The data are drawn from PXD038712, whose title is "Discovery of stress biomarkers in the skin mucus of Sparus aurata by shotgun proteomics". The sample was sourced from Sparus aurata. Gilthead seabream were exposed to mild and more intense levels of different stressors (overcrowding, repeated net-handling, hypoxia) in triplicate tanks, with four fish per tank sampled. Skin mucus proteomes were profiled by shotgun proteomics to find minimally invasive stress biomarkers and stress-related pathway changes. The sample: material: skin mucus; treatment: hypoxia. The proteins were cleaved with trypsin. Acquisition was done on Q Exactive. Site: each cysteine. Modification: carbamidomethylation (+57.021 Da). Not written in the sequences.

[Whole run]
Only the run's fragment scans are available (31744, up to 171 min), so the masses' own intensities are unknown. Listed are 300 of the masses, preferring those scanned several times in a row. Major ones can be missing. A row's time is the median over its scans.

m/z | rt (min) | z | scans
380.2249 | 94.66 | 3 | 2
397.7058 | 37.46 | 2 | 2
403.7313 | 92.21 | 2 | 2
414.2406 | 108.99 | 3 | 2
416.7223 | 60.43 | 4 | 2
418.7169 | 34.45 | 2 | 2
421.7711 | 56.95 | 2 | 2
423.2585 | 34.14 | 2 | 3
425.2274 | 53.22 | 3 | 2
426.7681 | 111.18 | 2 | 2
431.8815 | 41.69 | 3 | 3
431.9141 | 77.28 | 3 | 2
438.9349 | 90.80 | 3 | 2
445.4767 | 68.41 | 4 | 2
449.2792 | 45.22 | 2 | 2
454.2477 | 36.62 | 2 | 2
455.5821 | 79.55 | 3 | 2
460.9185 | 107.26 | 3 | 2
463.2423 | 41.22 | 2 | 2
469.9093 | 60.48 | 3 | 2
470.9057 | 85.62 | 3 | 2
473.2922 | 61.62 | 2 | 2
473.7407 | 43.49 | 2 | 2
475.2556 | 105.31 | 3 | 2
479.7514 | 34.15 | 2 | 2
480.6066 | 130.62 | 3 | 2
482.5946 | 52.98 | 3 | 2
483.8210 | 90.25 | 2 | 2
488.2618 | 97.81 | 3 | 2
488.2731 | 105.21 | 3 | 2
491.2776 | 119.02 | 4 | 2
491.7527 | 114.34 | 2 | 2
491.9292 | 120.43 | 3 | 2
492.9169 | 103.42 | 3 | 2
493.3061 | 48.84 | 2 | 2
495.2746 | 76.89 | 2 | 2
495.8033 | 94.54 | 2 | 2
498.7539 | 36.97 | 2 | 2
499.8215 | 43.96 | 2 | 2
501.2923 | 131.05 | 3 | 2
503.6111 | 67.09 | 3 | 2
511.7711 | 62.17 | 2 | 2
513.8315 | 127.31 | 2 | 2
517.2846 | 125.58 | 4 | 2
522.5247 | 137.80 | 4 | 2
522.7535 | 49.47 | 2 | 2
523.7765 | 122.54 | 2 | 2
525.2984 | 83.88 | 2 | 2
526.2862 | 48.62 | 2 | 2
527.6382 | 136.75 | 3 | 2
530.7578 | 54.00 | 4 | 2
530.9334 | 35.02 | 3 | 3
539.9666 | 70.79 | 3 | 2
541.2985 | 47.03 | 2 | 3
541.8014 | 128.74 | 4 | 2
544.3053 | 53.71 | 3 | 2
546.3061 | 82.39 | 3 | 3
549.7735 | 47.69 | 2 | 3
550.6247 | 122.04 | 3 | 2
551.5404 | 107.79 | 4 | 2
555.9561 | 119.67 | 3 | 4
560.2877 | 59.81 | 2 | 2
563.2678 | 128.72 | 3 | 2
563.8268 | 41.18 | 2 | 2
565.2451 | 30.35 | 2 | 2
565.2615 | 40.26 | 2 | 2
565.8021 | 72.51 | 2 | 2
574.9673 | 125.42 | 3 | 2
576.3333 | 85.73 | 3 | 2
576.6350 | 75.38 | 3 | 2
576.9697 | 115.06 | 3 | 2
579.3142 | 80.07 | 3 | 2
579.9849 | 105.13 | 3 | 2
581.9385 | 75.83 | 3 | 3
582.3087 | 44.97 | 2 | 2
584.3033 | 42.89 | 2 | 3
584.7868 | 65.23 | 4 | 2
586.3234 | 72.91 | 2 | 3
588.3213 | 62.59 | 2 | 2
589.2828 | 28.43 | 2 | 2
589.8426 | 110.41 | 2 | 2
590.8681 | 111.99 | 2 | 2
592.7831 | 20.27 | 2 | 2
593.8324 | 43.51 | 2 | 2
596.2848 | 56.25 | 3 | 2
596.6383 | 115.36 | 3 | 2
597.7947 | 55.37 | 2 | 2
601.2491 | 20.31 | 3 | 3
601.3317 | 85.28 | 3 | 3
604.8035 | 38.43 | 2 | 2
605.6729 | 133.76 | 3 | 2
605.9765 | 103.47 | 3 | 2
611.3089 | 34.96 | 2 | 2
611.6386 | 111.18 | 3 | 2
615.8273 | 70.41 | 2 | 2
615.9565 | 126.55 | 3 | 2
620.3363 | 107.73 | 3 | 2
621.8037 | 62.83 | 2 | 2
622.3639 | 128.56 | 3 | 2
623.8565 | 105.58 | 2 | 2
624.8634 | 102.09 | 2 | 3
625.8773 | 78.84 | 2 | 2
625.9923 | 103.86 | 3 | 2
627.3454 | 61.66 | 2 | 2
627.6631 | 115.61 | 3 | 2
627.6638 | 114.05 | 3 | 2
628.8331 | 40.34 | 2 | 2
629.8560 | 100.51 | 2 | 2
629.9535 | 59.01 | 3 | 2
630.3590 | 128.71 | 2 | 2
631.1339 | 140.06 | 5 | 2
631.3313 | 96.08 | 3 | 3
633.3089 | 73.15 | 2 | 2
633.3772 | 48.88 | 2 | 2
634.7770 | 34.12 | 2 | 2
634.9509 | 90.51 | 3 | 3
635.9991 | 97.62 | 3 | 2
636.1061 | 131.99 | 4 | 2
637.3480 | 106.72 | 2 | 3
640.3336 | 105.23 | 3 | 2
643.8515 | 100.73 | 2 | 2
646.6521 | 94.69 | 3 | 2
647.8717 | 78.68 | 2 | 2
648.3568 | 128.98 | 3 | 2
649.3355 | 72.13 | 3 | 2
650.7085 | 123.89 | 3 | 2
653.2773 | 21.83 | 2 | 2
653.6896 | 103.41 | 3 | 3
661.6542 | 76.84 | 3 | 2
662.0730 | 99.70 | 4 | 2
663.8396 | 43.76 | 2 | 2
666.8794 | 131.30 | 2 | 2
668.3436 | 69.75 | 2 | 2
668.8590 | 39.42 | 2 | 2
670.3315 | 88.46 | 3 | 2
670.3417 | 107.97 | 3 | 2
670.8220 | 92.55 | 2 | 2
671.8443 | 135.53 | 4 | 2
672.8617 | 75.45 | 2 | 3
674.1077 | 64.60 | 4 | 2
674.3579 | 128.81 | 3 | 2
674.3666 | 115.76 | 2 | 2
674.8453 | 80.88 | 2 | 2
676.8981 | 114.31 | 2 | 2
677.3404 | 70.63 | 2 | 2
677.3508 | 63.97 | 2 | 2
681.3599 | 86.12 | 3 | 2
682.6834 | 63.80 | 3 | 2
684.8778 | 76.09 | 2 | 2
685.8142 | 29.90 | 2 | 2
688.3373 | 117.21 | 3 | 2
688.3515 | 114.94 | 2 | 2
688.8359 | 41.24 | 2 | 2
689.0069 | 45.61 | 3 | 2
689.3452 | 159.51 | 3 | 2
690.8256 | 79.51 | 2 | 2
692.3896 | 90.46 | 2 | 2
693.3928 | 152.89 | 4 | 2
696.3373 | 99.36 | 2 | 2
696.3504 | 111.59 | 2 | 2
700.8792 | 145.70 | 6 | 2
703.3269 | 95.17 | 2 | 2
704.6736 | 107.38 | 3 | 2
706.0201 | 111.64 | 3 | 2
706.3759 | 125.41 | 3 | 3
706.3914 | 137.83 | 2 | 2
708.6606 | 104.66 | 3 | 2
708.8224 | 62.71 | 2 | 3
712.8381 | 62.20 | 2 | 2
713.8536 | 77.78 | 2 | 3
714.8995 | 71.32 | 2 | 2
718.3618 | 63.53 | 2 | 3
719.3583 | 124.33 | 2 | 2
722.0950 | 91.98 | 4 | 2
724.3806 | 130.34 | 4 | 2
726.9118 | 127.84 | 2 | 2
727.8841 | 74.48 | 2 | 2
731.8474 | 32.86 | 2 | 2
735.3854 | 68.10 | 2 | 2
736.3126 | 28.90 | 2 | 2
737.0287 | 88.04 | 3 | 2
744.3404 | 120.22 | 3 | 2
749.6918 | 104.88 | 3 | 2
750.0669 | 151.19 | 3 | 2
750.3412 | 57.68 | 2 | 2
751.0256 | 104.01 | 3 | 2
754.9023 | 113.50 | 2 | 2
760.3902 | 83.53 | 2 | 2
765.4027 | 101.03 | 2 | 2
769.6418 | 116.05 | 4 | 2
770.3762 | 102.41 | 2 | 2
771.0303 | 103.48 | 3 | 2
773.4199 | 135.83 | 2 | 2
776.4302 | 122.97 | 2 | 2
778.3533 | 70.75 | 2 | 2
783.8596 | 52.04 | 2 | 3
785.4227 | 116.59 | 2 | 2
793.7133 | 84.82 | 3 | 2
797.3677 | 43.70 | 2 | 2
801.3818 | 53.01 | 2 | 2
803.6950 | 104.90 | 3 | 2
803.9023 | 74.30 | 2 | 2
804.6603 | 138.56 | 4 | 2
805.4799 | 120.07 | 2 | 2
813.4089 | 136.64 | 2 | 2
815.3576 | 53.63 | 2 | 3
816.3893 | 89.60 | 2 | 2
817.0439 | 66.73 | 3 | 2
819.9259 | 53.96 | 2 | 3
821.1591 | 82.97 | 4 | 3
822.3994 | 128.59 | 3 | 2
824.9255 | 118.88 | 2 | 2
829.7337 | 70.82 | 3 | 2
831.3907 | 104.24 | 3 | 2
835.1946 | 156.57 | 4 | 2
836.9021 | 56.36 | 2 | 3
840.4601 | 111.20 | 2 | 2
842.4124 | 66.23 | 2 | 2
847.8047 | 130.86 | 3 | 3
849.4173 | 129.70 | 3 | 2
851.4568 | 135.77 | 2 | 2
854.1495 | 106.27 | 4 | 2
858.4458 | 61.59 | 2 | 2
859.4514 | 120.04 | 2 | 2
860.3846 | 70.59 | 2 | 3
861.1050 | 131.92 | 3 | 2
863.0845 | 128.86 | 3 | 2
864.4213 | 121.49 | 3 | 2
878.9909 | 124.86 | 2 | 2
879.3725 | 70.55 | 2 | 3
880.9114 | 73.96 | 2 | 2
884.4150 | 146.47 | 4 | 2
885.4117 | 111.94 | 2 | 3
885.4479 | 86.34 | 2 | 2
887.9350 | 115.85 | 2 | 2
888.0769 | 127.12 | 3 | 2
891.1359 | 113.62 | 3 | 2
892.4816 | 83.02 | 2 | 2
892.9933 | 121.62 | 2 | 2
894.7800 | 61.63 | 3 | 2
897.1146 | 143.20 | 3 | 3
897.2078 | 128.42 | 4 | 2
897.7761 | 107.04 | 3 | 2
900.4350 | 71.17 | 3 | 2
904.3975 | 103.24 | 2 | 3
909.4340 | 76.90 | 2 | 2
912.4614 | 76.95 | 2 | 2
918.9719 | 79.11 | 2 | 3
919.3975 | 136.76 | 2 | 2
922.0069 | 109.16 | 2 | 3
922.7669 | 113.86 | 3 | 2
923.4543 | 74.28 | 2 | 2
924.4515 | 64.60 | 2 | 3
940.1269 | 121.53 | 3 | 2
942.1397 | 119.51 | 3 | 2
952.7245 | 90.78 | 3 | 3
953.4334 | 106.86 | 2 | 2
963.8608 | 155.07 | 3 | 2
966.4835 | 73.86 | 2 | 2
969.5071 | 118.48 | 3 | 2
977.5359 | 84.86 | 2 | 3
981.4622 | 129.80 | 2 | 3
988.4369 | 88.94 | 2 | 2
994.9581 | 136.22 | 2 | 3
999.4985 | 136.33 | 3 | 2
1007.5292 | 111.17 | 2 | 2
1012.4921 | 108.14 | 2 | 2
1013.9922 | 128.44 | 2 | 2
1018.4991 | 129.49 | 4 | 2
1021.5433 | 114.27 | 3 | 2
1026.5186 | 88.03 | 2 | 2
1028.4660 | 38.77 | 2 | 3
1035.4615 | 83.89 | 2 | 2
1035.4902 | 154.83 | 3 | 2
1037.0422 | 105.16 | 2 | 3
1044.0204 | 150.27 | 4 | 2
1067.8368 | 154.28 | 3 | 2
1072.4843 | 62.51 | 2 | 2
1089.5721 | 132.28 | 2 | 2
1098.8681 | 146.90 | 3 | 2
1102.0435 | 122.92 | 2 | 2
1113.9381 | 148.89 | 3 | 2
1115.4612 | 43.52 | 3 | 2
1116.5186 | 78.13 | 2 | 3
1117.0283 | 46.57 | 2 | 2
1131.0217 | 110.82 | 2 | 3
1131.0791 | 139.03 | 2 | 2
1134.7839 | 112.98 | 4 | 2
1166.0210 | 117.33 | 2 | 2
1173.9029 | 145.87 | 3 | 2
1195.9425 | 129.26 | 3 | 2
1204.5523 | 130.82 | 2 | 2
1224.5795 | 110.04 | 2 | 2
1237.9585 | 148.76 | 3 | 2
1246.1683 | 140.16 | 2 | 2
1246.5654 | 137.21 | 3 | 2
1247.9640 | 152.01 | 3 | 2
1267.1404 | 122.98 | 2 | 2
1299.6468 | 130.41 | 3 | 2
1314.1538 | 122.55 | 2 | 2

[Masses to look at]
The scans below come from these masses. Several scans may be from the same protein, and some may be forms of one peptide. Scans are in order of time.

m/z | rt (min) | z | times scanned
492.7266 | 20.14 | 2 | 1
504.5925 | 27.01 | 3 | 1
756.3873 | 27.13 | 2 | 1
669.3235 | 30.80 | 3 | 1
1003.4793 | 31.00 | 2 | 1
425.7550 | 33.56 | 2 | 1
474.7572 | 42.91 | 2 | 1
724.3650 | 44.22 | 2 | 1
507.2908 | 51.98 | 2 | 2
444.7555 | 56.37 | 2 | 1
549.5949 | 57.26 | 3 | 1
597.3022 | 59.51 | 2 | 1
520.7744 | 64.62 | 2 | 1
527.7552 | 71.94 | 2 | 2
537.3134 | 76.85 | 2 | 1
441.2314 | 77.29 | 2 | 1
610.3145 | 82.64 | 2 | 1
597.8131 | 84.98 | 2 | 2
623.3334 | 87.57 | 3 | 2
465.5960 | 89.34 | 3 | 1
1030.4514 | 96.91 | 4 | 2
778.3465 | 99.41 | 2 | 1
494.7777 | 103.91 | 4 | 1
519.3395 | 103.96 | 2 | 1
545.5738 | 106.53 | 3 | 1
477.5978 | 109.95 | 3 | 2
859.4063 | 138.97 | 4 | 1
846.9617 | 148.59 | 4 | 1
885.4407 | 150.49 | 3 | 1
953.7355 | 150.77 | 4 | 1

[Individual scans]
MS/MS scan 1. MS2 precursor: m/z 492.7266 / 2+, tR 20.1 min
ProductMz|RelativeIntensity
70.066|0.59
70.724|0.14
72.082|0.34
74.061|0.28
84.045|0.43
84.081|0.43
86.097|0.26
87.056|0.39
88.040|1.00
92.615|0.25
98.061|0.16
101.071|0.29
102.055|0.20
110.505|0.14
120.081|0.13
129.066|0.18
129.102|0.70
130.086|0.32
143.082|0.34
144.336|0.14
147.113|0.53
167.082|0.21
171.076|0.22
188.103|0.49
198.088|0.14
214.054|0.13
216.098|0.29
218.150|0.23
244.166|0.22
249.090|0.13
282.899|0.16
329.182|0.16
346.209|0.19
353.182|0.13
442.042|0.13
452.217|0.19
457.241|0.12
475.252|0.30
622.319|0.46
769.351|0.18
Peptide: NTM(+15.99)FEQAK
Probability: 0.99
Other contenders: -
Fragment annotation:
ion	m/z
y1-H2O	129.102
y1	147.113
a2	188.103
y5	622.319
imm. E-H2O	84.045
imm. K-NH3	84.081
a1	87.056
y1-NH3	130.086
y4	475.252
imm. Q	101.071
b2	216.098
imm. T	74.061
y2	218.150
imm. E	102.055
y3	346.209
y6	769.351
y3-NH3	329.182
b2-H2O	198.088
imm. F	120.081
y4-H2O	457.241

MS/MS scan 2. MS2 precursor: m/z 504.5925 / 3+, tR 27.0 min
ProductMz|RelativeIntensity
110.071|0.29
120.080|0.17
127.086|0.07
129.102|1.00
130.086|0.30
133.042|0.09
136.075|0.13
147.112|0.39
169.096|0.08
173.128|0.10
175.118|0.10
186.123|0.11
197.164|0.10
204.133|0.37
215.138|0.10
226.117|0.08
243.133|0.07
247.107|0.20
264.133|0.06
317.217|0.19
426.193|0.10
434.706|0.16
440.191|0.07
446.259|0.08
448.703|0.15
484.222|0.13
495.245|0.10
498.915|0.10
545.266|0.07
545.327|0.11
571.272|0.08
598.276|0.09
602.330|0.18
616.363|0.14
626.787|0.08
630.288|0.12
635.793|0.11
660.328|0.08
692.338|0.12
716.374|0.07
Peptide: KLENCNHAVELGK
Probability: 0.99
Other contenders: -
Fragment annotation:
ion	m/z
y1-H2O	129.102
y1	147.112
y2	204.133
y1-NH3	130.086
imm. H	110.071
y3	317.217
b7^2+	448.703
y6	616.363
b8^2+	484.222
y12^2+	692.338
y11^2+	635.793
y2-H2O	186.123
y5	545.327
int. LE-CO	215.138
p-NH3^3+	498.915
imm. C(cam)	133.042
b10^2+	598.276
y11-H2O^2+	626.787
y4	446.259
y10^2+	571.272
b7-NH3^2+	440.191
int. LE	243.133

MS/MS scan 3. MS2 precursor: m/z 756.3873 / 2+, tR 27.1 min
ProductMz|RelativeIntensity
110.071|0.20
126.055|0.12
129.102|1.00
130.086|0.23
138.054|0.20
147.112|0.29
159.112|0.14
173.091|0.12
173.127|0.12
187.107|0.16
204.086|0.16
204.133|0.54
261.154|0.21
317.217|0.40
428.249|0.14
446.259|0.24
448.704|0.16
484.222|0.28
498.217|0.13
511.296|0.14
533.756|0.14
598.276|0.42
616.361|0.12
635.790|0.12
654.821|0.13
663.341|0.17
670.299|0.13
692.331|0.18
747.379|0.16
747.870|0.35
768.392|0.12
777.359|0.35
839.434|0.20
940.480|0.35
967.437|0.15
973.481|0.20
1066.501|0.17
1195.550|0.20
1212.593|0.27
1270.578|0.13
Same neutral mass as scan 2, at another charge and at about the same time. The peaks in common include that scan's b10^2+, y1, y2, y3, y4, y6, y11^2+ and y12^2+.
Peptide: KLENCNHAVELGK
Probability: 0.99
Other contenders: -
Fragment annotation:
ion	m/z
y1-H2O	129.102
y2	204.133
b10^2+	598.276
y3	317.217
p-NH3^2+	747.870
y1	147.112
b8^2+	484.222
y4	446.259
y1-NH3	130.086
b10	1195.550
imm. H	110.071
y12^2+	692.331
b9	1066.501
y2-NH3	187.107
b7^2+	448.704
p-H2O^2+	747.379
b8	967.437
y4-H2O	428.249
b9^2+	533.756
b11^2+	654.821
y11	1270.578
y11^2+	635.790
y6	616.361

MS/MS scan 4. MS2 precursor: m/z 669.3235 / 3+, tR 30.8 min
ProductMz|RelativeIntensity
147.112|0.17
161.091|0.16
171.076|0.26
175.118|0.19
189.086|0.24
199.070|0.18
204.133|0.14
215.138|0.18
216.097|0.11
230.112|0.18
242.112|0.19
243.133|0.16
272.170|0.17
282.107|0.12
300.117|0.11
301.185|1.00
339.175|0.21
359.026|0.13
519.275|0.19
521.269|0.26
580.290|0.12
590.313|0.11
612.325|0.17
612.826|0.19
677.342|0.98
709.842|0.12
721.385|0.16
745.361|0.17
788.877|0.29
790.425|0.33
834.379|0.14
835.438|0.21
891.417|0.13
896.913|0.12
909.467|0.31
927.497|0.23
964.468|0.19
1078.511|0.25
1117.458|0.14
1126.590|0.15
Peptide: EKEEAAESDQVLPSTSGTK
Probability: 0.90
Other contenders: -
Fragment annotation:
ion	m/z
y7	677.342
y8	790.425
y7^2+	339.175
y1	147.112
b10	1117.458
y6	580.290

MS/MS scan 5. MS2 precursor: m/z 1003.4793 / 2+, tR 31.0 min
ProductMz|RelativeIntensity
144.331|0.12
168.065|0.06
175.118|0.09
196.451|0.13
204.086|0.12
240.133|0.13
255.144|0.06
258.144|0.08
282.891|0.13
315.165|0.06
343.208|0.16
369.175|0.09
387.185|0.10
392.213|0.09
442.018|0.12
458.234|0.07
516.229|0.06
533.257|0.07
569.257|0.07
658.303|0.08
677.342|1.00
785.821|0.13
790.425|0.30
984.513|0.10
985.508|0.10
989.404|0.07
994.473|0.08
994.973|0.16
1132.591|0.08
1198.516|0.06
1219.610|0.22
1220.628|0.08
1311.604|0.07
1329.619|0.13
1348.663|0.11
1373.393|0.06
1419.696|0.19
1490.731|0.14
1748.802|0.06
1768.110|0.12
Peptide: EKEEAAESDQVLPSTSGTK
Probability: 0.99
Other contenders: -
Fragment annotation:
ion	m/z
y7	677.342
y8	790.425
y12	1219.610
y14	1419.696
p-NH3^2+	994.973
y15	1490.731
b2-H2O	240.133
b12	1329.619
y13	1348.663
b3	387.185
b3-H2O	369.175
y4	392.213
y11	1132.591
p-H2O^2+	994.473
b6	658.303
b2	258.144
b9	989.404
b12-H2O	1311.604
b5-H2O	569.257
b4	516.229
b11-H2O	1198.516
y17	1748.802

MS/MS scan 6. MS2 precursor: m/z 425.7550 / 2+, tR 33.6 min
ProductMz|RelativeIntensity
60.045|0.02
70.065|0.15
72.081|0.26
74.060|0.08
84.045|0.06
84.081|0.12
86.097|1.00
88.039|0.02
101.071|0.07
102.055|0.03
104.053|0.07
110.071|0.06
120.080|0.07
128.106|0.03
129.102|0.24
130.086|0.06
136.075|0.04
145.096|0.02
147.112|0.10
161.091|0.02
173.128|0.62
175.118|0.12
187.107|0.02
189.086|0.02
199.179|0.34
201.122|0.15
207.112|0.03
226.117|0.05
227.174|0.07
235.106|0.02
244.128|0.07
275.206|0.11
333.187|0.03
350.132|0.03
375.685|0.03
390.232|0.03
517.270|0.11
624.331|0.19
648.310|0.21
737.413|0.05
Peptide: LLSFDKK
Probability: 0.98
Other contenders: -
Fragment annotation:
ion	m/z
imm. L/I	86.097
int. LS-CO	173.128
a2	199.179
y1-H2O	129.102
y5	624.331
int. LS	201.122
imm. K-NH3	84.081
y2	275.206
y1	147.112
b2	227.174
int. DK	244.128
imm. F	120.080
y1-NH3	130.086
y6	737.413
int. SF-CO	207.112
y3	390.232
int. SFD	350.132
imm. S	60.045
int. SF	235.106
imm. D	88.039

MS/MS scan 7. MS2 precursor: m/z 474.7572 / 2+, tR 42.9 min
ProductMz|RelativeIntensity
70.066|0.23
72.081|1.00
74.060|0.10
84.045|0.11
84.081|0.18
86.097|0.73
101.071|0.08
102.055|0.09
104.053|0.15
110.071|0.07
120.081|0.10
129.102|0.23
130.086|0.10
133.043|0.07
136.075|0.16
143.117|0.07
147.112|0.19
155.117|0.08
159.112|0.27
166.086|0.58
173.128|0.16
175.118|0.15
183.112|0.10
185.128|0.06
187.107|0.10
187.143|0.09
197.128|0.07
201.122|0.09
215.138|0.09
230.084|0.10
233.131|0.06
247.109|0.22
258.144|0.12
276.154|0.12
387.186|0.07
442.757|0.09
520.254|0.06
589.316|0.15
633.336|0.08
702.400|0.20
Peptide: VM(+15.99)IALEEK
Probability: 0.99
Other contenders: -
Fragment annotation:
ion	m/z
imm. V	72.081
imm. L/I	86.097
y1-H2O	129.102
b2	247.109
y6	702.400
y1	147.112
imm. K-NH3	84.081
y5	589.316
imm. M	104.053
y2-H2O	258.144
y2	276.154
imm. E-H2O	84.045
y1-NH3	130.086
b2-CH4SO	183.112
imm. E	102.055
p-CH4SO^2+	442.757
y3-H2O	387.186
int. IA	185.128

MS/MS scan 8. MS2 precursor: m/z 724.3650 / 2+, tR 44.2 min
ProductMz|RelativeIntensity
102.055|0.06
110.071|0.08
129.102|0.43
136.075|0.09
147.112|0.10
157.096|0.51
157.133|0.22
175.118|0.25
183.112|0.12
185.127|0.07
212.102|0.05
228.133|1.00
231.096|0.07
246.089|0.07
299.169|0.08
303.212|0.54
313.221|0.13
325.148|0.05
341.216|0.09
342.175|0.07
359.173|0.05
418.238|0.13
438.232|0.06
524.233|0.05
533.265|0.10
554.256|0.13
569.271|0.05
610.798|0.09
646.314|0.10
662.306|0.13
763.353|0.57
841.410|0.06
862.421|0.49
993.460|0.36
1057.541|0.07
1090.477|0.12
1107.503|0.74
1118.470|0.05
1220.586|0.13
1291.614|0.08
Peptide: GVAINMVTEDDKR
Probability: 0.99
Other contenders: -
Fragment annotation:
ion	m/z
b3	228.133
y9	1107.503
y6	763.353
y2	303.212
b2	157.096
y7	862.421
a2	129.102
y8	993.460
y1	175.118
int. AI-CO	157.133
y10	1220.586
a4	313.221
y3	418.238
y5	662.306
y9^2+	554.256
y9-NH3	1090.477
y11^2+	646.314
y4	533.265
y10^2+	610.798
b4	341.216
int. AIN	299.169
y11	1291.614
int. NM	246.089
int. AI	185.127
int. TE	231.096
b5-NH3	438.232
imm. E	102.055
int. INM	359.173
b6-NH3	569.271

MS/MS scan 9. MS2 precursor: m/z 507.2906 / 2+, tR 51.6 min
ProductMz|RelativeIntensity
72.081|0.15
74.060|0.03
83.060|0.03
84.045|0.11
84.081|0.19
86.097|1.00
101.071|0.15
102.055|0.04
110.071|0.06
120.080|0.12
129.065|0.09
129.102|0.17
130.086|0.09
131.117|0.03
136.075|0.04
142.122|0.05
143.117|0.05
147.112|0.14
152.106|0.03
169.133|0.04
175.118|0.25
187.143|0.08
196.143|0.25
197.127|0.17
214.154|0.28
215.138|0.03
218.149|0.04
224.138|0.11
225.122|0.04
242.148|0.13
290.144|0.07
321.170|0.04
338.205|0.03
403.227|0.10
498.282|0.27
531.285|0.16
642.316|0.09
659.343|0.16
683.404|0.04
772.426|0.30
Peptide: QILQQLDR
Probability: 0.99
Other contenders: -
Fragment annotation:
ion	m/z
imm. L/I	86.097
y6	772.426
a2	214.154
p-H2O^2+	498.282
y1	175.118
y4	531.285
y5	659.343
a1	101.071
b2	242.148
b2-H2O	224.138
imm. Q-NH3	84.045
y3	403.227
y5-NH3	642.316
y2	290.144
y5-H2O^2+	321.170
b2-NH3	225.122
b3-NH3	338.205

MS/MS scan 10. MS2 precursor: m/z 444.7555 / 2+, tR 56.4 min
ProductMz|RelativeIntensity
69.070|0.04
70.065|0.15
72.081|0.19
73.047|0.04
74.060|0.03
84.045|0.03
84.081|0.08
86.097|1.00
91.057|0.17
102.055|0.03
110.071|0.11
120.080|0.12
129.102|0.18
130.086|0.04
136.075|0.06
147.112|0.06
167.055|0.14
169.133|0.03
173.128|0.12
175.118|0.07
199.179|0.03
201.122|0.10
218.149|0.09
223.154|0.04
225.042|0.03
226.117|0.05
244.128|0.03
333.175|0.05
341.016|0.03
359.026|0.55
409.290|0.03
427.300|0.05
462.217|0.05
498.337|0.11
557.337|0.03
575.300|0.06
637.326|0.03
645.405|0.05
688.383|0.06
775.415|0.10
Peptide: ISLLEDAK
Probability: 0.99
Other contenders: -
Fragment annotation:
ion	m/z
imm. L/I	86.097
y1-H2O	129.102
a2	173.128
y7	775.415
b2	201.122
y2	218.149
imm. K-NH3	84.081
y6	688.383
y1	147.112
y5	575.300
y3	333.175
y4	462.217
y1-NH3	130.086
imm. E-H2O	84.045
imm. E	102.055

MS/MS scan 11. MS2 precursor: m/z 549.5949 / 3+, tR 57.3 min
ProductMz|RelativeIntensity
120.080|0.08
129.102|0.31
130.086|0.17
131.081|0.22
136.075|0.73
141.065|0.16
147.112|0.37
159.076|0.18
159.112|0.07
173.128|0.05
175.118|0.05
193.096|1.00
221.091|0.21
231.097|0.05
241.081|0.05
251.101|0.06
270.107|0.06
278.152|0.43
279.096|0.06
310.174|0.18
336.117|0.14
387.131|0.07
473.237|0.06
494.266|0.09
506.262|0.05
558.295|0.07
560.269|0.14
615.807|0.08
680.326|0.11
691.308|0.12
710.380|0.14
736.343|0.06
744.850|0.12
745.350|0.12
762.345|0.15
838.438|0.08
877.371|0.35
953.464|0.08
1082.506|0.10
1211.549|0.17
Peptide: GTEEDQPRIDIDMK
Probability: 0.99
Other contenders: -
Fragment annotation:
ion	m/z
y2	278.152
y1	147.112
y1-H2O	129.102
a2	131.081
b2	159.076
y1-NH3	130.086
b2-H2O	141.065
int. PRIDID	710.380
y12^2+ 13C	745.350
y12^2+	744.850
y11^2+	680.326
y8^2+	494.266
y10^2+	615.807
y9^2+	558.295
y12-NH3^2+	736.343
b3-H2O	270.107
y4	506.262

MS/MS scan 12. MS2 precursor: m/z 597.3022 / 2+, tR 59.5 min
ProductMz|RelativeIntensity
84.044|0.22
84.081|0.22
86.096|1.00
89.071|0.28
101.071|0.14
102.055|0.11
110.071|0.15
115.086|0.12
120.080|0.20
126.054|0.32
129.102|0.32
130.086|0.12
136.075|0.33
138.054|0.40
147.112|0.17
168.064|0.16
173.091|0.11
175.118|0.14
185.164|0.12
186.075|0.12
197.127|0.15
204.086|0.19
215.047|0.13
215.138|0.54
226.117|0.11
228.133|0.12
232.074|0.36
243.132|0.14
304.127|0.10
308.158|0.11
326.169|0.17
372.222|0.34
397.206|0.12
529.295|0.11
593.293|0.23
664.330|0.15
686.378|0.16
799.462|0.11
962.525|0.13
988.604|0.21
Peptide: ACYLSLNPQK
Probability: 0.99
Other contenders: -
Fragment annotation:
ion	m/z
imm. L/I	86.096
b2	232.074
y3	372.222
imm. Y	136.075
y1-H2O	129.102
imm. Q-NH3	84.044
imm. K-NH3	84.081
y1	147.112
y6	686.378
imm. Q	101.071
y8	962.525
y1-NH3	130.086
y7	799.462

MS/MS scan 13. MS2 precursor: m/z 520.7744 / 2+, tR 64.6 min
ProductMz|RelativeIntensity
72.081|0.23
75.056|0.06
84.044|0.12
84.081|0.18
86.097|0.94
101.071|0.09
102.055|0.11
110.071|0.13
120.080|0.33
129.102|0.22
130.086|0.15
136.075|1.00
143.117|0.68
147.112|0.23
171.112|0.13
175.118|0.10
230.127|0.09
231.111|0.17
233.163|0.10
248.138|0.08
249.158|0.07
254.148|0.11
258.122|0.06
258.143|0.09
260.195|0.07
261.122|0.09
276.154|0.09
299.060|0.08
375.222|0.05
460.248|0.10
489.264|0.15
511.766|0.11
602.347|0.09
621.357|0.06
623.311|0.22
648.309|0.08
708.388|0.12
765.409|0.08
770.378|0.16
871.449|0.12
Peptide: QFYINVEK
Probability: 0.99
Other contenders: -
Fragment annotation:
ion	m/z
imm. Y	136.075
imm. L/I	86.097
imm. F	120.080
imm. V	72.081
y1	147.112
y1-H2O	129.102
imm. K-NH3	84.081
y4	489.264
y1-NH3	130.086
imm. E-H2O	84.044
p-H2O^2+	511.766
imm. E	102.055
y5	602.347
y2-H2O	258.143
a1	101.071
y2	276.154
a2	248.138
y6	765.409
b5-H2O	648.309
b2-H2O	258.122
y3	375.222

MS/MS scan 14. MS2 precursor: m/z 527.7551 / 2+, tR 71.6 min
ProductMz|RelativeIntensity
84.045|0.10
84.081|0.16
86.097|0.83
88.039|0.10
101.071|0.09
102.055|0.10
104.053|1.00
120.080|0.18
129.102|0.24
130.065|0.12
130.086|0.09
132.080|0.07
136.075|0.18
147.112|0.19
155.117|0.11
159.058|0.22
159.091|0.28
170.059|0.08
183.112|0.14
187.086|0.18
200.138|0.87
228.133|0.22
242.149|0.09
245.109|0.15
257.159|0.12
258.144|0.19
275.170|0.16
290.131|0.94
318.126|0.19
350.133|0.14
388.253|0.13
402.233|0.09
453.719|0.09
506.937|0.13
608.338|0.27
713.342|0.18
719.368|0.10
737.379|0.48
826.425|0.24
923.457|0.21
Peptide: MWEGYLQK
Probability: 0.99
Other contenders: -
Fragment annotation:
ion	m/z
imm. M	104.053
a2	290.131
imm. L/I	86.097
y6	737.379
imm. W	159.091
y5	608.338
y1-H2O	129.102
y7	923.457
b2	318.126
y1	147.112
y2-NH3	258.144
imm. Y	136.075
y2	275.170
imm. K-NH3	84.081
int. EGY	350.133
y3	388.253
y2-H2O	257.159
imm. E-H2O	84.045
y6-H2O	719.368
imm. E	102.055
int. LQ	242.149
y7-NH3^2+	453.719
imm. Q	101.071
y1-NH3	130.086

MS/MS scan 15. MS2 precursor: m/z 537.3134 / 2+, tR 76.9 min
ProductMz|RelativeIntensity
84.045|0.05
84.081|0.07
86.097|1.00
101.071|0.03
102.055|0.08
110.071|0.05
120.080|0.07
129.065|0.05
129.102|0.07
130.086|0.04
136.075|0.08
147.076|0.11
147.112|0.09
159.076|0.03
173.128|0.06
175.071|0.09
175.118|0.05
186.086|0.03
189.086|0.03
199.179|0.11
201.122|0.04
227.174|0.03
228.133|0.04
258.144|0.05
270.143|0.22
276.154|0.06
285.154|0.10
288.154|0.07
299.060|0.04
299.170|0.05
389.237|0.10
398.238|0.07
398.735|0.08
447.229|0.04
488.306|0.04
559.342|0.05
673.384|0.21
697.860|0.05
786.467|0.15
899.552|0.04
Peptide: SSLINAVIEK
Probability: 0.99
Other contenders: -
Fragment annotation:
ion	m/z
imm. L/I	86.097
b3-H2O	270.143
y6	673.384
y7	786.467
int. LI-CO	199.179
a2	147.076
int. NAV	285.154
y3	389.237
b2	175.071
y1	147.112
imm. E	102.055
y1-H2O	129.102
imm. K-NH3	84.081
b3	288.154
int. INAV	398.238
int. SL-CO	173.128
y2	276.154
y2-H2O	258.144
int. INA	299.170
y5	559.342
imm. E-H2O	84.045
int. IN	228.133
y4	488.306
int. SL	201.122
y8	899.552
y1-NH3	130.086
int. NA	186.086
int. LI	227.174

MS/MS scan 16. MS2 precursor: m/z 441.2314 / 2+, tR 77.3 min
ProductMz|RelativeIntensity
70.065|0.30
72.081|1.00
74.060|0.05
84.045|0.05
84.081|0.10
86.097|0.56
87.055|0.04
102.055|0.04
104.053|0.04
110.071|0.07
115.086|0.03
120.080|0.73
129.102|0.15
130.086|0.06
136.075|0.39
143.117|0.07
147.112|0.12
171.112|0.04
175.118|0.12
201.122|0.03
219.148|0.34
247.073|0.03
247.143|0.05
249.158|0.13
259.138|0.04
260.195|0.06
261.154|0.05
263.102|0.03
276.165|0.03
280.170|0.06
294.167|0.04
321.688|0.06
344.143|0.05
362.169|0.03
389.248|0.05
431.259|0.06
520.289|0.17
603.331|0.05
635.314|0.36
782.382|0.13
Peptide: VFDMLTR
Probability: 0.99
Other contenders: -
Fragment annotation:
ion	m/z
imm. V	72.081
imm. F	120.080
imm. L/I	86.097
y5	635.314
a2	219.148
y4	520.289
y6	782.382
y1	175.118
imm. T	74.060
b2	247.143
y3	389.248
y2-NH3	259.138
imm. M	104.053
int. DM	247.073
y2	276.165
int. FD	263.102
b3	362.169

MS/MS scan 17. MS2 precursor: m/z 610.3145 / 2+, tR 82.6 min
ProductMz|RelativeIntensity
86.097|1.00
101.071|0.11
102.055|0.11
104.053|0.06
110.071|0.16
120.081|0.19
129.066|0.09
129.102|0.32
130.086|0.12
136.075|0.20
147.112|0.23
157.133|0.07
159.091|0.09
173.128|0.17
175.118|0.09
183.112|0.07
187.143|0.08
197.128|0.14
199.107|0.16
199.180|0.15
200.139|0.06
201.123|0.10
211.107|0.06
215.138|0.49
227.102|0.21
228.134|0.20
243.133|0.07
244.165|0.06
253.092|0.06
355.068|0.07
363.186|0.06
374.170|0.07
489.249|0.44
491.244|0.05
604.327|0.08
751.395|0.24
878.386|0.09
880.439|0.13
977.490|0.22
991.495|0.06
Peptide: EIPEFLQSEK
Probability: 0.99
Other contenders: -
Fragment annotation:
ion	m/z
imm. L/I	86.097
a2	215.138
y8^2+	489.249
y1-H2O	129.102
y6	751.395
y1	147.112
y8	977.490
int. PE	227.102
imm. F	120.081
int. PE-CO	199.107
y7	880.439
y1-NH3	130.086
a1	102.055
imm. Q	101.071
y5	604.327
int. PEF	374.170
b2	243.133
y3	363.186
y4	491.244

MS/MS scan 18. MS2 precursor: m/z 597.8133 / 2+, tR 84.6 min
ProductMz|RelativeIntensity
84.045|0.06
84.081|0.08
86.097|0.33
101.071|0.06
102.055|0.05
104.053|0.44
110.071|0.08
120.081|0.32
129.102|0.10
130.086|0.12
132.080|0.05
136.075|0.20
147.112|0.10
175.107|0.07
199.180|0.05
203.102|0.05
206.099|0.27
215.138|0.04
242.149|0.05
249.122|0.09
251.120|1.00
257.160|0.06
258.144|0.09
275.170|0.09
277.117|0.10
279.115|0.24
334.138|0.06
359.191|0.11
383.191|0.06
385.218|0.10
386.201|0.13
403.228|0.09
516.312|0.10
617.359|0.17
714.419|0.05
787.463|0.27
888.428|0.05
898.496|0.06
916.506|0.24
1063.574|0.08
Peptide: MFEGLTLQQK
Probability: 0.99
Other contenders: -
Fragment annotation:
ion	m/z
a2	251.120
imm. M	104.053
imm. L/I	86.097
imm. F	120.081
y7	787.463
b2	279.115
y8	916.506
y5	617.359
y3-NH3	386.201
y1-NH3	130.086
y1-H2O	129.102
int. FE	277.117
y3-H2O	385.218
y1	147.112
y4	516.312
y2-NH3	258.144
y3	403.228
y2	275.170
int. FE-CO	249.122
imm. K-NH3	84.081
y9	1063.574
y8-H2O	898.496
imm. Q	101.071
int. FEG	334.138
y2-H2O	257.160
imm. E-H2O	84.045
imm. E	102.055
int. LQ	242.149
int. LT	215.138

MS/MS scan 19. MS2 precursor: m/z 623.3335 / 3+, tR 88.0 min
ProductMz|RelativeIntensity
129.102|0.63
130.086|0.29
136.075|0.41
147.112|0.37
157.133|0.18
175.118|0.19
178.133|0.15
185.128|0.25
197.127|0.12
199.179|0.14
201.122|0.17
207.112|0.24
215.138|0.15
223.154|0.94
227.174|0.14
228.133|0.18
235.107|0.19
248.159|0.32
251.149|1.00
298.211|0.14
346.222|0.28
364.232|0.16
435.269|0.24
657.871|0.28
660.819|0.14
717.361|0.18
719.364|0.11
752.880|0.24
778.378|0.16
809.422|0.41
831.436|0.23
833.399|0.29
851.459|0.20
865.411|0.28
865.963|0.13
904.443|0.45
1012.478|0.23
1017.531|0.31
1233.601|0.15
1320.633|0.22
Peptide: HLLALSSELANARDETK
Probability: 0.99
Other contenders: -
Fragment annotation:
ion	m/z
b2	251.149
a2	223.154
y1-H2O	129.102
y8	904.443
y15^2+	809.422
y1	147.112
y2	248.159
y9	1017.531
y1-NH3	130.086
y7	833.399
b3-H2O	346.222
int. LA	185.128
b4	435.269
y14^2+	752.880
y12	1320.633
b8	851.459
y13^2+	717.361
int. LA-CO	157.133
int. LS	201.122
b3	364.232
y11	1233.601
int. LL	227.174
int. LL-CO	199.179
y12^2+	660.819
int. LLA	298.211
y16^2+	865.963
y6	719.364

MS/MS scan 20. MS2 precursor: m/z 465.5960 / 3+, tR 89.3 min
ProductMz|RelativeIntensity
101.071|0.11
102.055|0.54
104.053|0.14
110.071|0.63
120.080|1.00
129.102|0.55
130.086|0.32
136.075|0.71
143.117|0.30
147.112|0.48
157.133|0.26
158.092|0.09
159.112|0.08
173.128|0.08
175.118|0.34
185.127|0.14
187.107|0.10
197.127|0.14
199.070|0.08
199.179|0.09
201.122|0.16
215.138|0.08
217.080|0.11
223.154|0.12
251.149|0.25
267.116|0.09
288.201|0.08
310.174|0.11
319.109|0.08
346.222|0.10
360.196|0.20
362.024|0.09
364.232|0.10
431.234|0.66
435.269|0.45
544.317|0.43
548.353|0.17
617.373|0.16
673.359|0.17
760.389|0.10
Relative to scan 19, this peptide measures about 473.21 Da lighter. Shared peaks include that scan's b2, b3 and b4. Moved by the same mass: that scan's y7 to 360.196 (y3 here), y8 to 431.234 (y4 here), y9 to 544.317 (y5 here), y11 to 760.389 (y7 here).
Peptide: HLLALSSELANAR
Probability: 0.99
Other contenders: -
Fragment annotation:
ion	m/z
y4	431.234
imm. H	110.071
imm. E	102.055
b4	435.269
y5	544.317
y1	175.118
int. LA-CO	157.133
b2	251.149
y3	360.196
b5	548.353
y6	673.359
int. LS	201.122
b6-H2O	617.373
int. LA	185.127
a2	223.154
int. SE	217.080
b3	364.232
b3-H2O	346.222
y7	760.389
y1-NH3	158.092
int. LS-CO	173.128
int. SE-H2O	199.070

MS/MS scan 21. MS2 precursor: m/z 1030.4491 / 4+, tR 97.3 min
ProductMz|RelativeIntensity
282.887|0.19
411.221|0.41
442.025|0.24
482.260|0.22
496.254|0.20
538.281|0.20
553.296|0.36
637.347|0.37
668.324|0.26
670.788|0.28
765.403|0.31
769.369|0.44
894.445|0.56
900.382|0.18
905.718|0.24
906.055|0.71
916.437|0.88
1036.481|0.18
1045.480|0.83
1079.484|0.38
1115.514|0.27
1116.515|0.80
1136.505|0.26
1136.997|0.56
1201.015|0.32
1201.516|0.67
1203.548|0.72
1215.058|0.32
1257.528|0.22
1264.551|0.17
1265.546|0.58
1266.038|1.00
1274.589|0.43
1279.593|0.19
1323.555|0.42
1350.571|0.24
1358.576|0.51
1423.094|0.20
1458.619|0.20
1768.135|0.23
Peptide: VMVAHVQEPLNAEN(+0.98)EHDENDEENAEASAEFTDAATYK
Probability: 0.30
Other contenders: VMVAHVQEPLN(+0.98)AENEHDENDEENAEASAEFTDAATYK 0.30; VMVAHVQEPLNAENEHDEN(+0.98)DEENAEASAEFTDAATYK 0.25; VMVAHVQEPLNAENEHDENDEEN(+0.98)AEASAEFTDAATYK 0.05
Too few site-determining ions to place the modification firmly.
Fragment annotation (first sequence):
ion	m/z
b22^2+	1266.038
y8	916.437
y9	1045.480
y10	1116.515
y11	1203.548
b24^3+	906.055
b21^2+	1201.516
b8	894.445
b20^2+	1136.997
b24^2+	1358.576
y7	769.369
y12	1274.589
y3	411.221
b19^2+	1079.484
b6	637.347
y5	553.296
b7	765.403
y6	668.324
y4	482.260
b22-NH3^2+	1257.528
b26^2+	1458.619
b9^2+	496.254
b25^2+	1423.094
b5	538.281

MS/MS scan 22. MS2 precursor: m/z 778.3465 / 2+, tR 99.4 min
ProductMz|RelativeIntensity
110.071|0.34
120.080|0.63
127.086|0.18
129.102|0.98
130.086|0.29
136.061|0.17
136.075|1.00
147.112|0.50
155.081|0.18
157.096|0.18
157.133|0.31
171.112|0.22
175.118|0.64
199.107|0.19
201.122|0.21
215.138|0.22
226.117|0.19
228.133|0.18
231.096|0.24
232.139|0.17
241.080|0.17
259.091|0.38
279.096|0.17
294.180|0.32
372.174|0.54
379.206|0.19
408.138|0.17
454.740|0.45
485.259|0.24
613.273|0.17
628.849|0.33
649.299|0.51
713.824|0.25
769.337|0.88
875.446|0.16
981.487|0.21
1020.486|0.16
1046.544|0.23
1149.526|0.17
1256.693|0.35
Peptide: EEMEEMREIFGR
Probability: 0.99
Other contenders: -
Fragment annotation:
ion	m/z
p-H2O^2+	769.337
y1	175.118
imm. F	120.080
y10^2+	649.299
y7^2+	454.740
b2	259.091
y11^2+	713.824
a2	231.096
y3	379.206
y9-NH3	1149.526
y2	232.139
b2-H2O	241.080
y8-NH3	1020.486

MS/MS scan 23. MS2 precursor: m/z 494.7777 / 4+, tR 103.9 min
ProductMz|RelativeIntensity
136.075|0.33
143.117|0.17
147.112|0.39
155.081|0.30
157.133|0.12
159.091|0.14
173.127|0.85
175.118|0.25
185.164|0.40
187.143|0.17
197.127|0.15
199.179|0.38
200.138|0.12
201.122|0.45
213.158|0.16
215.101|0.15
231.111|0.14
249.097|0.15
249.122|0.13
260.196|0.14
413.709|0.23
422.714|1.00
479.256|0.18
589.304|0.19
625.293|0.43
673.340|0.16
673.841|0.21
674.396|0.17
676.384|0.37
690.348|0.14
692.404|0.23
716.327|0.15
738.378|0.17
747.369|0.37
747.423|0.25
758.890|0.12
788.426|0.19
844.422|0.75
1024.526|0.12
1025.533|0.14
Peptide: LLQHVTIVDLPGTGDRNK
Probability: 0.60
Other contenders: LLQHVTLVDLPGTGDRNK 0.30
These differ only by I and L, which have the same mass.
Fragment annotation (first sequence):
ion	m/z
y8^2+	422.714
y8	844.422
y1	147.112
a2	199.179
y7	747.369
y8-H2O^2+	413.709
b6	692.404
y5	589.304
y9^2+	479.256
b6-H2O	674.396
y6	690.348

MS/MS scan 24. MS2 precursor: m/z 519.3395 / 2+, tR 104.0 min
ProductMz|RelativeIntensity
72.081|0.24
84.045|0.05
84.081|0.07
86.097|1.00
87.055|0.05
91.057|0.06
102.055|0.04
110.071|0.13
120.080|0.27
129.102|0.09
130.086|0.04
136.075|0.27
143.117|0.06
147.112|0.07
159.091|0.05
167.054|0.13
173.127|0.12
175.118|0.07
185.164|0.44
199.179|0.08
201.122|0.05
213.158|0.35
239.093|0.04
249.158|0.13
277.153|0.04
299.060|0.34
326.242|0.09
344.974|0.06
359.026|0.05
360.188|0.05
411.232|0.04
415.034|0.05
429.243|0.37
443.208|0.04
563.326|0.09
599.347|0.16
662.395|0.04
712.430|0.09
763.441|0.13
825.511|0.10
Peptide: IVLLGLPGAGK
Probability: 0.99
Other contenders: -
Fragment annotation:
ion	m/z
imm. L/I	86.097
a2	185.164
y5	429.243
b2	213.158
imm. V	72.081
y7	599.347
y9	825.511
y8	712.430
y1-H2O	129.102
b3	326.242
imm. K-NH3	84.081
y1	147.112
y1-NH3	130.086

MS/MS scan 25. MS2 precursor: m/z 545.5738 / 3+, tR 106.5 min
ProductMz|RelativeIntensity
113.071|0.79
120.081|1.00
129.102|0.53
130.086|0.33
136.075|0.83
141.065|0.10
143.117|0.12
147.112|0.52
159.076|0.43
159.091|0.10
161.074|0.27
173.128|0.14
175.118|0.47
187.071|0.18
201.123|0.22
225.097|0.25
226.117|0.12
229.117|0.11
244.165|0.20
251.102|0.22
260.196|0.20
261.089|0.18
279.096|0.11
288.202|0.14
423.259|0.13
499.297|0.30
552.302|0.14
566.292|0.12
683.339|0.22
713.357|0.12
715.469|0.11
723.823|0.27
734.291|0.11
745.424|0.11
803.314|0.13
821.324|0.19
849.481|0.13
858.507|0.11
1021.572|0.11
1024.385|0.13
Peptide: GMMREESMMEYLK
Probability: 0.99
Other contenders: -
Fragment annotation:
ion	m/z
imm. Y	136.075
y1-H2O	129.102
y1	147.112
y1-NH3	130.086
y11^2+	723.823
a2	161.074
y5	683.339
y2	260.196
b7	821.324
y4	552.302
b7-H2O	803.314
y3	423.259
b6	734.291

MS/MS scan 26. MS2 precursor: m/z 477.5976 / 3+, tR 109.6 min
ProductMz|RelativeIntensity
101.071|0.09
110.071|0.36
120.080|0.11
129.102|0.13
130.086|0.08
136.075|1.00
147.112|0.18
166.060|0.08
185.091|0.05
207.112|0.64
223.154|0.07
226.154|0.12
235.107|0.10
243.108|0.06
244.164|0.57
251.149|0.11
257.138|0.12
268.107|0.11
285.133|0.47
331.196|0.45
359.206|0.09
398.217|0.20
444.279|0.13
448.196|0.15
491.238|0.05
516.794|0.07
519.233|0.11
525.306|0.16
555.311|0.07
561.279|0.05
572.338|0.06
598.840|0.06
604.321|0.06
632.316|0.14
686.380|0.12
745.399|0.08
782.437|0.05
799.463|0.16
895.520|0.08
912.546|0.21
Peptide: AYFHLLNQISPK
Probability: 0.99
Other contenders: -
Fragment annotation:
ion	m/z
imm. Y	136.075
a2	207.112
y2	244.164
int. FH	285.133
y3	331.196
imm. H	110.071
y8	912.546
int. FHL	398.217
y1	147.112
y9^2+	525.306
y7	799.463
int. YFH	448.196
b5	632.316
y1-H2O	129.102
y4	444.279
y6	686.380
int. FH-CO	257.138
y2-H2O	226.154
imm. F	120.080
int. HL	251.149
b4	519.233
b2	235.107
imm. Q	101.071
y1-NH3	130.086
y8-NH3	895.520
b6	745.399
y5-NH3	555.311
y9-NH3^2+	516.794
int. HL-CO	223.154
a5	604.321
y10^2+	598.840
y5	572.338
int. NQ	243.108
int. YFHL	561.279
a4	491.238
y7-NH3	782.437
int. SP	185.091

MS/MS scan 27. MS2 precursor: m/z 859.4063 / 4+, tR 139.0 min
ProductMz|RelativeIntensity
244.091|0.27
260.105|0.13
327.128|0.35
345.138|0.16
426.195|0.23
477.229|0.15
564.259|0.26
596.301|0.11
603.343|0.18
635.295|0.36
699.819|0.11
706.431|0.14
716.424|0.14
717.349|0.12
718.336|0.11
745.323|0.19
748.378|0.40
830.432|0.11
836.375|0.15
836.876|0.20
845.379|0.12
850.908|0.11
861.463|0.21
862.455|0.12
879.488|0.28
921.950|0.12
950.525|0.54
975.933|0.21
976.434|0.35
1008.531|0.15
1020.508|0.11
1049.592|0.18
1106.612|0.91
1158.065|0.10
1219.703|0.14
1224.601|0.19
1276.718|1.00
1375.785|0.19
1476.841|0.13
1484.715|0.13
Peptide: PSHAVDAHTAEVNCLSFNPYSEFILASGSADK
Probability: 0.90
Other contenders: -
Fragment annotation:
ion	m/z
y8	748.378
y7	635.295
b18^2+ 13C	976.434
y6	564.259
y9	861.463
b18^2+	975.933
b16-H2O^2+ 13C	836.876
b14^2+	745.323
y12	1224.601
y5	477.229
b16-H2O^2+	836.375
y10	1008.531
y14	1484.715
b16^2+	845.379

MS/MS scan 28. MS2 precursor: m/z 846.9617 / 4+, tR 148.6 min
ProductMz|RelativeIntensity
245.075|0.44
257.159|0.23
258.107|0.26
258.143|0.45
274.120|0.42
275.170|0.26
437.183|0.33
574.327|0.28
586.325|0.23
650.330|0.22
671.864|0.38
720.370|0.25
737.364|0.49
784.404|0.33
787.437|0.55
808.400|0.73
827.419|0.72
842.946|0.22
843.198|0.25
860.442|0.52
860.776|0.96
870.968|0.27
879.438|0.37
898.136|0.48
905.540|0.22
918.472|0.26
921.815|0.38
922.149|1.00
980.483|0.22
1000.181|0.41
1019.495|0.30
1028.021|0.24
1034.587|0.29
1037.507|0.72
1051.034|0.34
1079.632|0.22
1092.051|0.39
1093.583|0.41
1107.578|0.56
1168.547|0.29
Peptide: FRAPELLFRPDLIGDESSGIHEVLAYAIQK
Probability: 0.90
Other contenders: -
Fragment annotation:
ion	m/z
b25^3+ 13C	922.149
b23^3+ 13C	860.776
b22^3+	827.419
b20^2+	1107.578
b23^3+	860.442
b24^3+	898.136
y2-NH3	258.143
b25^3+	921.815
b11^2+	671.864
b19^2+	1051.034
b21^3+	784.404
y9	1034.587
b15^2+	870.968
y2	275.170
y10^2+	586.325
y2-H2O	257.159
y8	905.540

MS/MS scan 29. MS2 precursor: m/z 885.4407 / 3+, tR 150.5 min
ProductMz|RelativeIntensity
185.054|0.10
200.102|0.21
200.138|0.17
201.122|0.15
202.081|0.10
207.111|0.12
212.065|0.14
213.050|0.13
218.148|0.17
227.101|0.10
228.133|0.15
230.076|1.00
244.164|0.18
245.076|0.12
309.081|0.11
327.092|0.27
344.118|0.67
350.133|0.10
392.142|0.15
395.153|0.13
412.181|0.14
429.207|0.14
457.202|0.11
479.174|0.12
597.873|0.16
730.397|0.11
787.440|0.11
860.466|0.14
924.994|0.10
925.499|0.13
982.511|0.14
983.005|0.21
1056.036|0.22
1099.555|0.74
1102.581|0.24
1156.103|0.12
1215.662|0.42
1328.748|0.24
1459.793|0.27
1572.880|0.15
Peptide: DNNISFDEFLMILNELRGSEVAK
Probability: 0.99
Other contenders: -
Fragment annotation:
ion	m/z
b2	230.076
y19^2+	1099.555
b3	344.118
y11	1215.662
y13	1459.793
b3-NH3	327.092
y12	1328.748
y10	1102.581
y18^2+	1056.036
y17^2+ 13C	983.005
y2-H2O	200.138
y2	218.148
y2-NH3	201.122
int. NI	228.133
int. FDE	392.142
y14	1572.880
y15^2+	860.466
b2-H2O	212.065
y17^2+	982.511
a4	429.207
b2-NH3	213.050
y16^2+ 13C	925.499
int. SFDE	479.174
int. DE	245.076
y20^2+	1156.103
b4	457.202
y13^2+	730.397
y16^2+	924.994
a2	202.081
int. SFD	350.133

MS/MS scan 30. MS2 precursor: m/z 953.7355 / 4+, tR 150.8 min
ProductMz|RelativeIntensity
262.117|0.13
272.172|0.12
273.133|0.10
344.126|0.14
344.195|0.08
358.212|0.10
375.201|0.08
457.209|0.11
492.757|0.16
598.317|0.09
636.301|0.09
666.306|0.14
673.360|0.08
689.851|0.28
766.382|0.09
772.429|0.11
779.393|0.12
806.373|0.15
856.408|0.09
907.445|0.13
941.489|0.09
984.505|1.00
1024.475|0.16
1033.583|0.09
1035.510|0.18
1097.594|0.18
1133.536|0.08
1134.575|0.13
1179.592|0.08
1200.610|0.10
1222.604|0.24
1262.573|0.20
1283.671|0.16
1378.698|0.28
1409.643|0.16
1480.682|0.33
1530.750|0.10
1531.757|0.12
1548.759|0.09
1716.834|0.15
Peptide: NTPFLYDLVMTHALEWPSLTAQWLPDVSRPEGK
Probability: 0.60
Other contenders: -
Fragment annotation:
ion	m/z
y9	984.505
b32^3+	1222.604
y10	1097.594
y9^2+	492.757
y11	1283.671
y7	772.429
int. PFL	358.212
int. PFLYD	636.301
int. PSLTAQ	598.317
y6	673.360

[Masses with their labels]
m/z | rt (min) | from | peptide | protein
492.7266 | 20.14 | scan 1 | NTM(+15.99)FEQAK | a variant or close relative of Nuclear GTPase SLIP-GC-like (A0A671Y207)
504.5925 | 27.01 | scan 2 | KLENCNHAVELGK | PLS3
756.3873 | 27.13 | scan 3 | KLENCNHAVELGK | PLS3
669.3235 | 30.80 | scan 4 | EKEEAAESDQVLPSTSGTK | Nuclear GTPase SLIP-GC-like (A0A671Y207)
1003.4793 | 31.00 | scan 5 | EKEEAAESDQVLPSTSGTK | Nuclear GTPase SLIP-GC-like (A0A671Y207)
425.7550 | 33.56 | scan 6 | LLSFDKK | Glutathione S-transferase rho (A0A671U158)
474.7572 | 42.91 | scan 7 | VM(+15.99)IALEEK | Glutathione S-transferase rho (A0A671U158)
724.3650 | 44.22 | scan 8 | GVAINMVTEDDKR | RNA helicase (A0A671XKQ0)
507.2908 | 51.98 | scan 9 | QILQQLDR | PLS3
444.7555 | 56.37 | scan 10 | ISLLEDAK | MSN
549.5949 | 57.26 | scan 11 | GTEEDQPRIDIDMK | PLS3
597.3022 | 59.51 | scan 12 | ACYLSLNPQK | ACTR1A
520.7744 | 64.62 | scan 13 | QFYINVEK | RNA helicase (A0A671XKQ0)
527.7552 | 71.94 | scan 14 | MWEGYLQK | a variant or close relative of Glutathione S-transferase rho (A0A671U158)
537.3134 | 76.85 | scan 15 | SSLINAVIEK | a variant or close relative of Nuclear GTPase SLIP-GC-like (A0A671Y207)
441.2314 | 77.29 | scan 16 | VFDMLTR | RNA helicase (A0A671XKQ0)
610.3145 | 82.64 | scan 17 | EIPEFLQSEK | a variant or close relative of Nuclear GTPase SLIP-GC-like (A0A671Y207)
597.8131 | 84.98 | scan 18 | MFEGLTLQQK | a variant or close relative of Glutathione S-transferase rho (A0A671U158)
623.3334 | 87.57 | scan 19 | HLLALSSELANARDETK | MSN
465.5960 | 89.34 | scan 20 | HLLALSSELANAR | MSN
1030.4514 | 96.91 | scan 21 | VMVAHVQEPLNAEN(+0.98)EHDENDEENAEASAEFTDAATYK (site uncertain) | MSN
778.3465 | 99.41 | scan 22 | EEMEEMREIFGR | PLS3
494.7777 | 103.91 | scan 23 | LLQHVTIVDLPGTGDRNK (I or L uncertain) | Nuclear GTPase SLIP-GC-like (A0A671Y207)
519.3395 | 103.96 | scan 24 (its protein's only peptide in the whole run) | IVLLGLPGAGK | GTPase IMAP family member 8-like (A0A671TQH0) (rests on one peptide)
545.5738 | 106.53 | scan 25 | GMMREESMMEYLK | MSN
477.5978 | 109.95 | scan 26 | AYFHLLNQISPK | PLS3
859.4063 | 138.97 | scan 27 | PSHAVDAHTAEVNCLSFNPYSEFILASGSADK | RBBP7
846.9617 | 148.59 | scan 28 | FRAPELLFRPDLIGDESSGIHEVLAYAIQK | ACTR1A
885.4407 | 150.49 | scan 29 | DNNISFDEFLMILNELRGSEVAK | PLS3
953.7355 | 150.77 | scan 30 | NTPFLYDLVMTHALEWPSLTAQWLPDVSRPEGK (uncertain) | RBBP7, if the peptide is right

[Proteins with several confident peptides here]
- Scans 1, 4, 5, 15, 17 and 23: 5 peptides of Nuclear GTPase SLIP-GC-like (LOC115575308, A0A671Y207) or of its close relatives.
- Scans 2, 3, 9, 11, 22, 26 and 29: 6 peptides of Plastin-3 (PLS3, A0A671X3K8). These scans cover residues 12-23, 55-62, 65-87, 297-322 and 455-467 of its 627 residues.
- Scans 6, 7, 14 and 18: 4 peptides of Glutathione S-transferase rho (LOC115579343, A0A671U158) or of its close relatives.
- Scans 8, 13 and 16: 3 peptides of RNA helicase (LOC115589498, A0A671XKQ0). These scans cover residues 160-166, 246-253 and 368-380 of its 404 residues.
- Scans 10, 19, 20, 21 and 25: 5 peptides of Moesin a (MSN, A0A671WQX7). These scans cover residues 197-209, 444-451, 483-519 and 539-555 of its 595 residues.
- Scans 12 and 28: 2 peptides of Actin related protein 1B (ACTR1A, A0A671VYM3). These scans cover residues 225-234 and 260-289 of its 380 residues.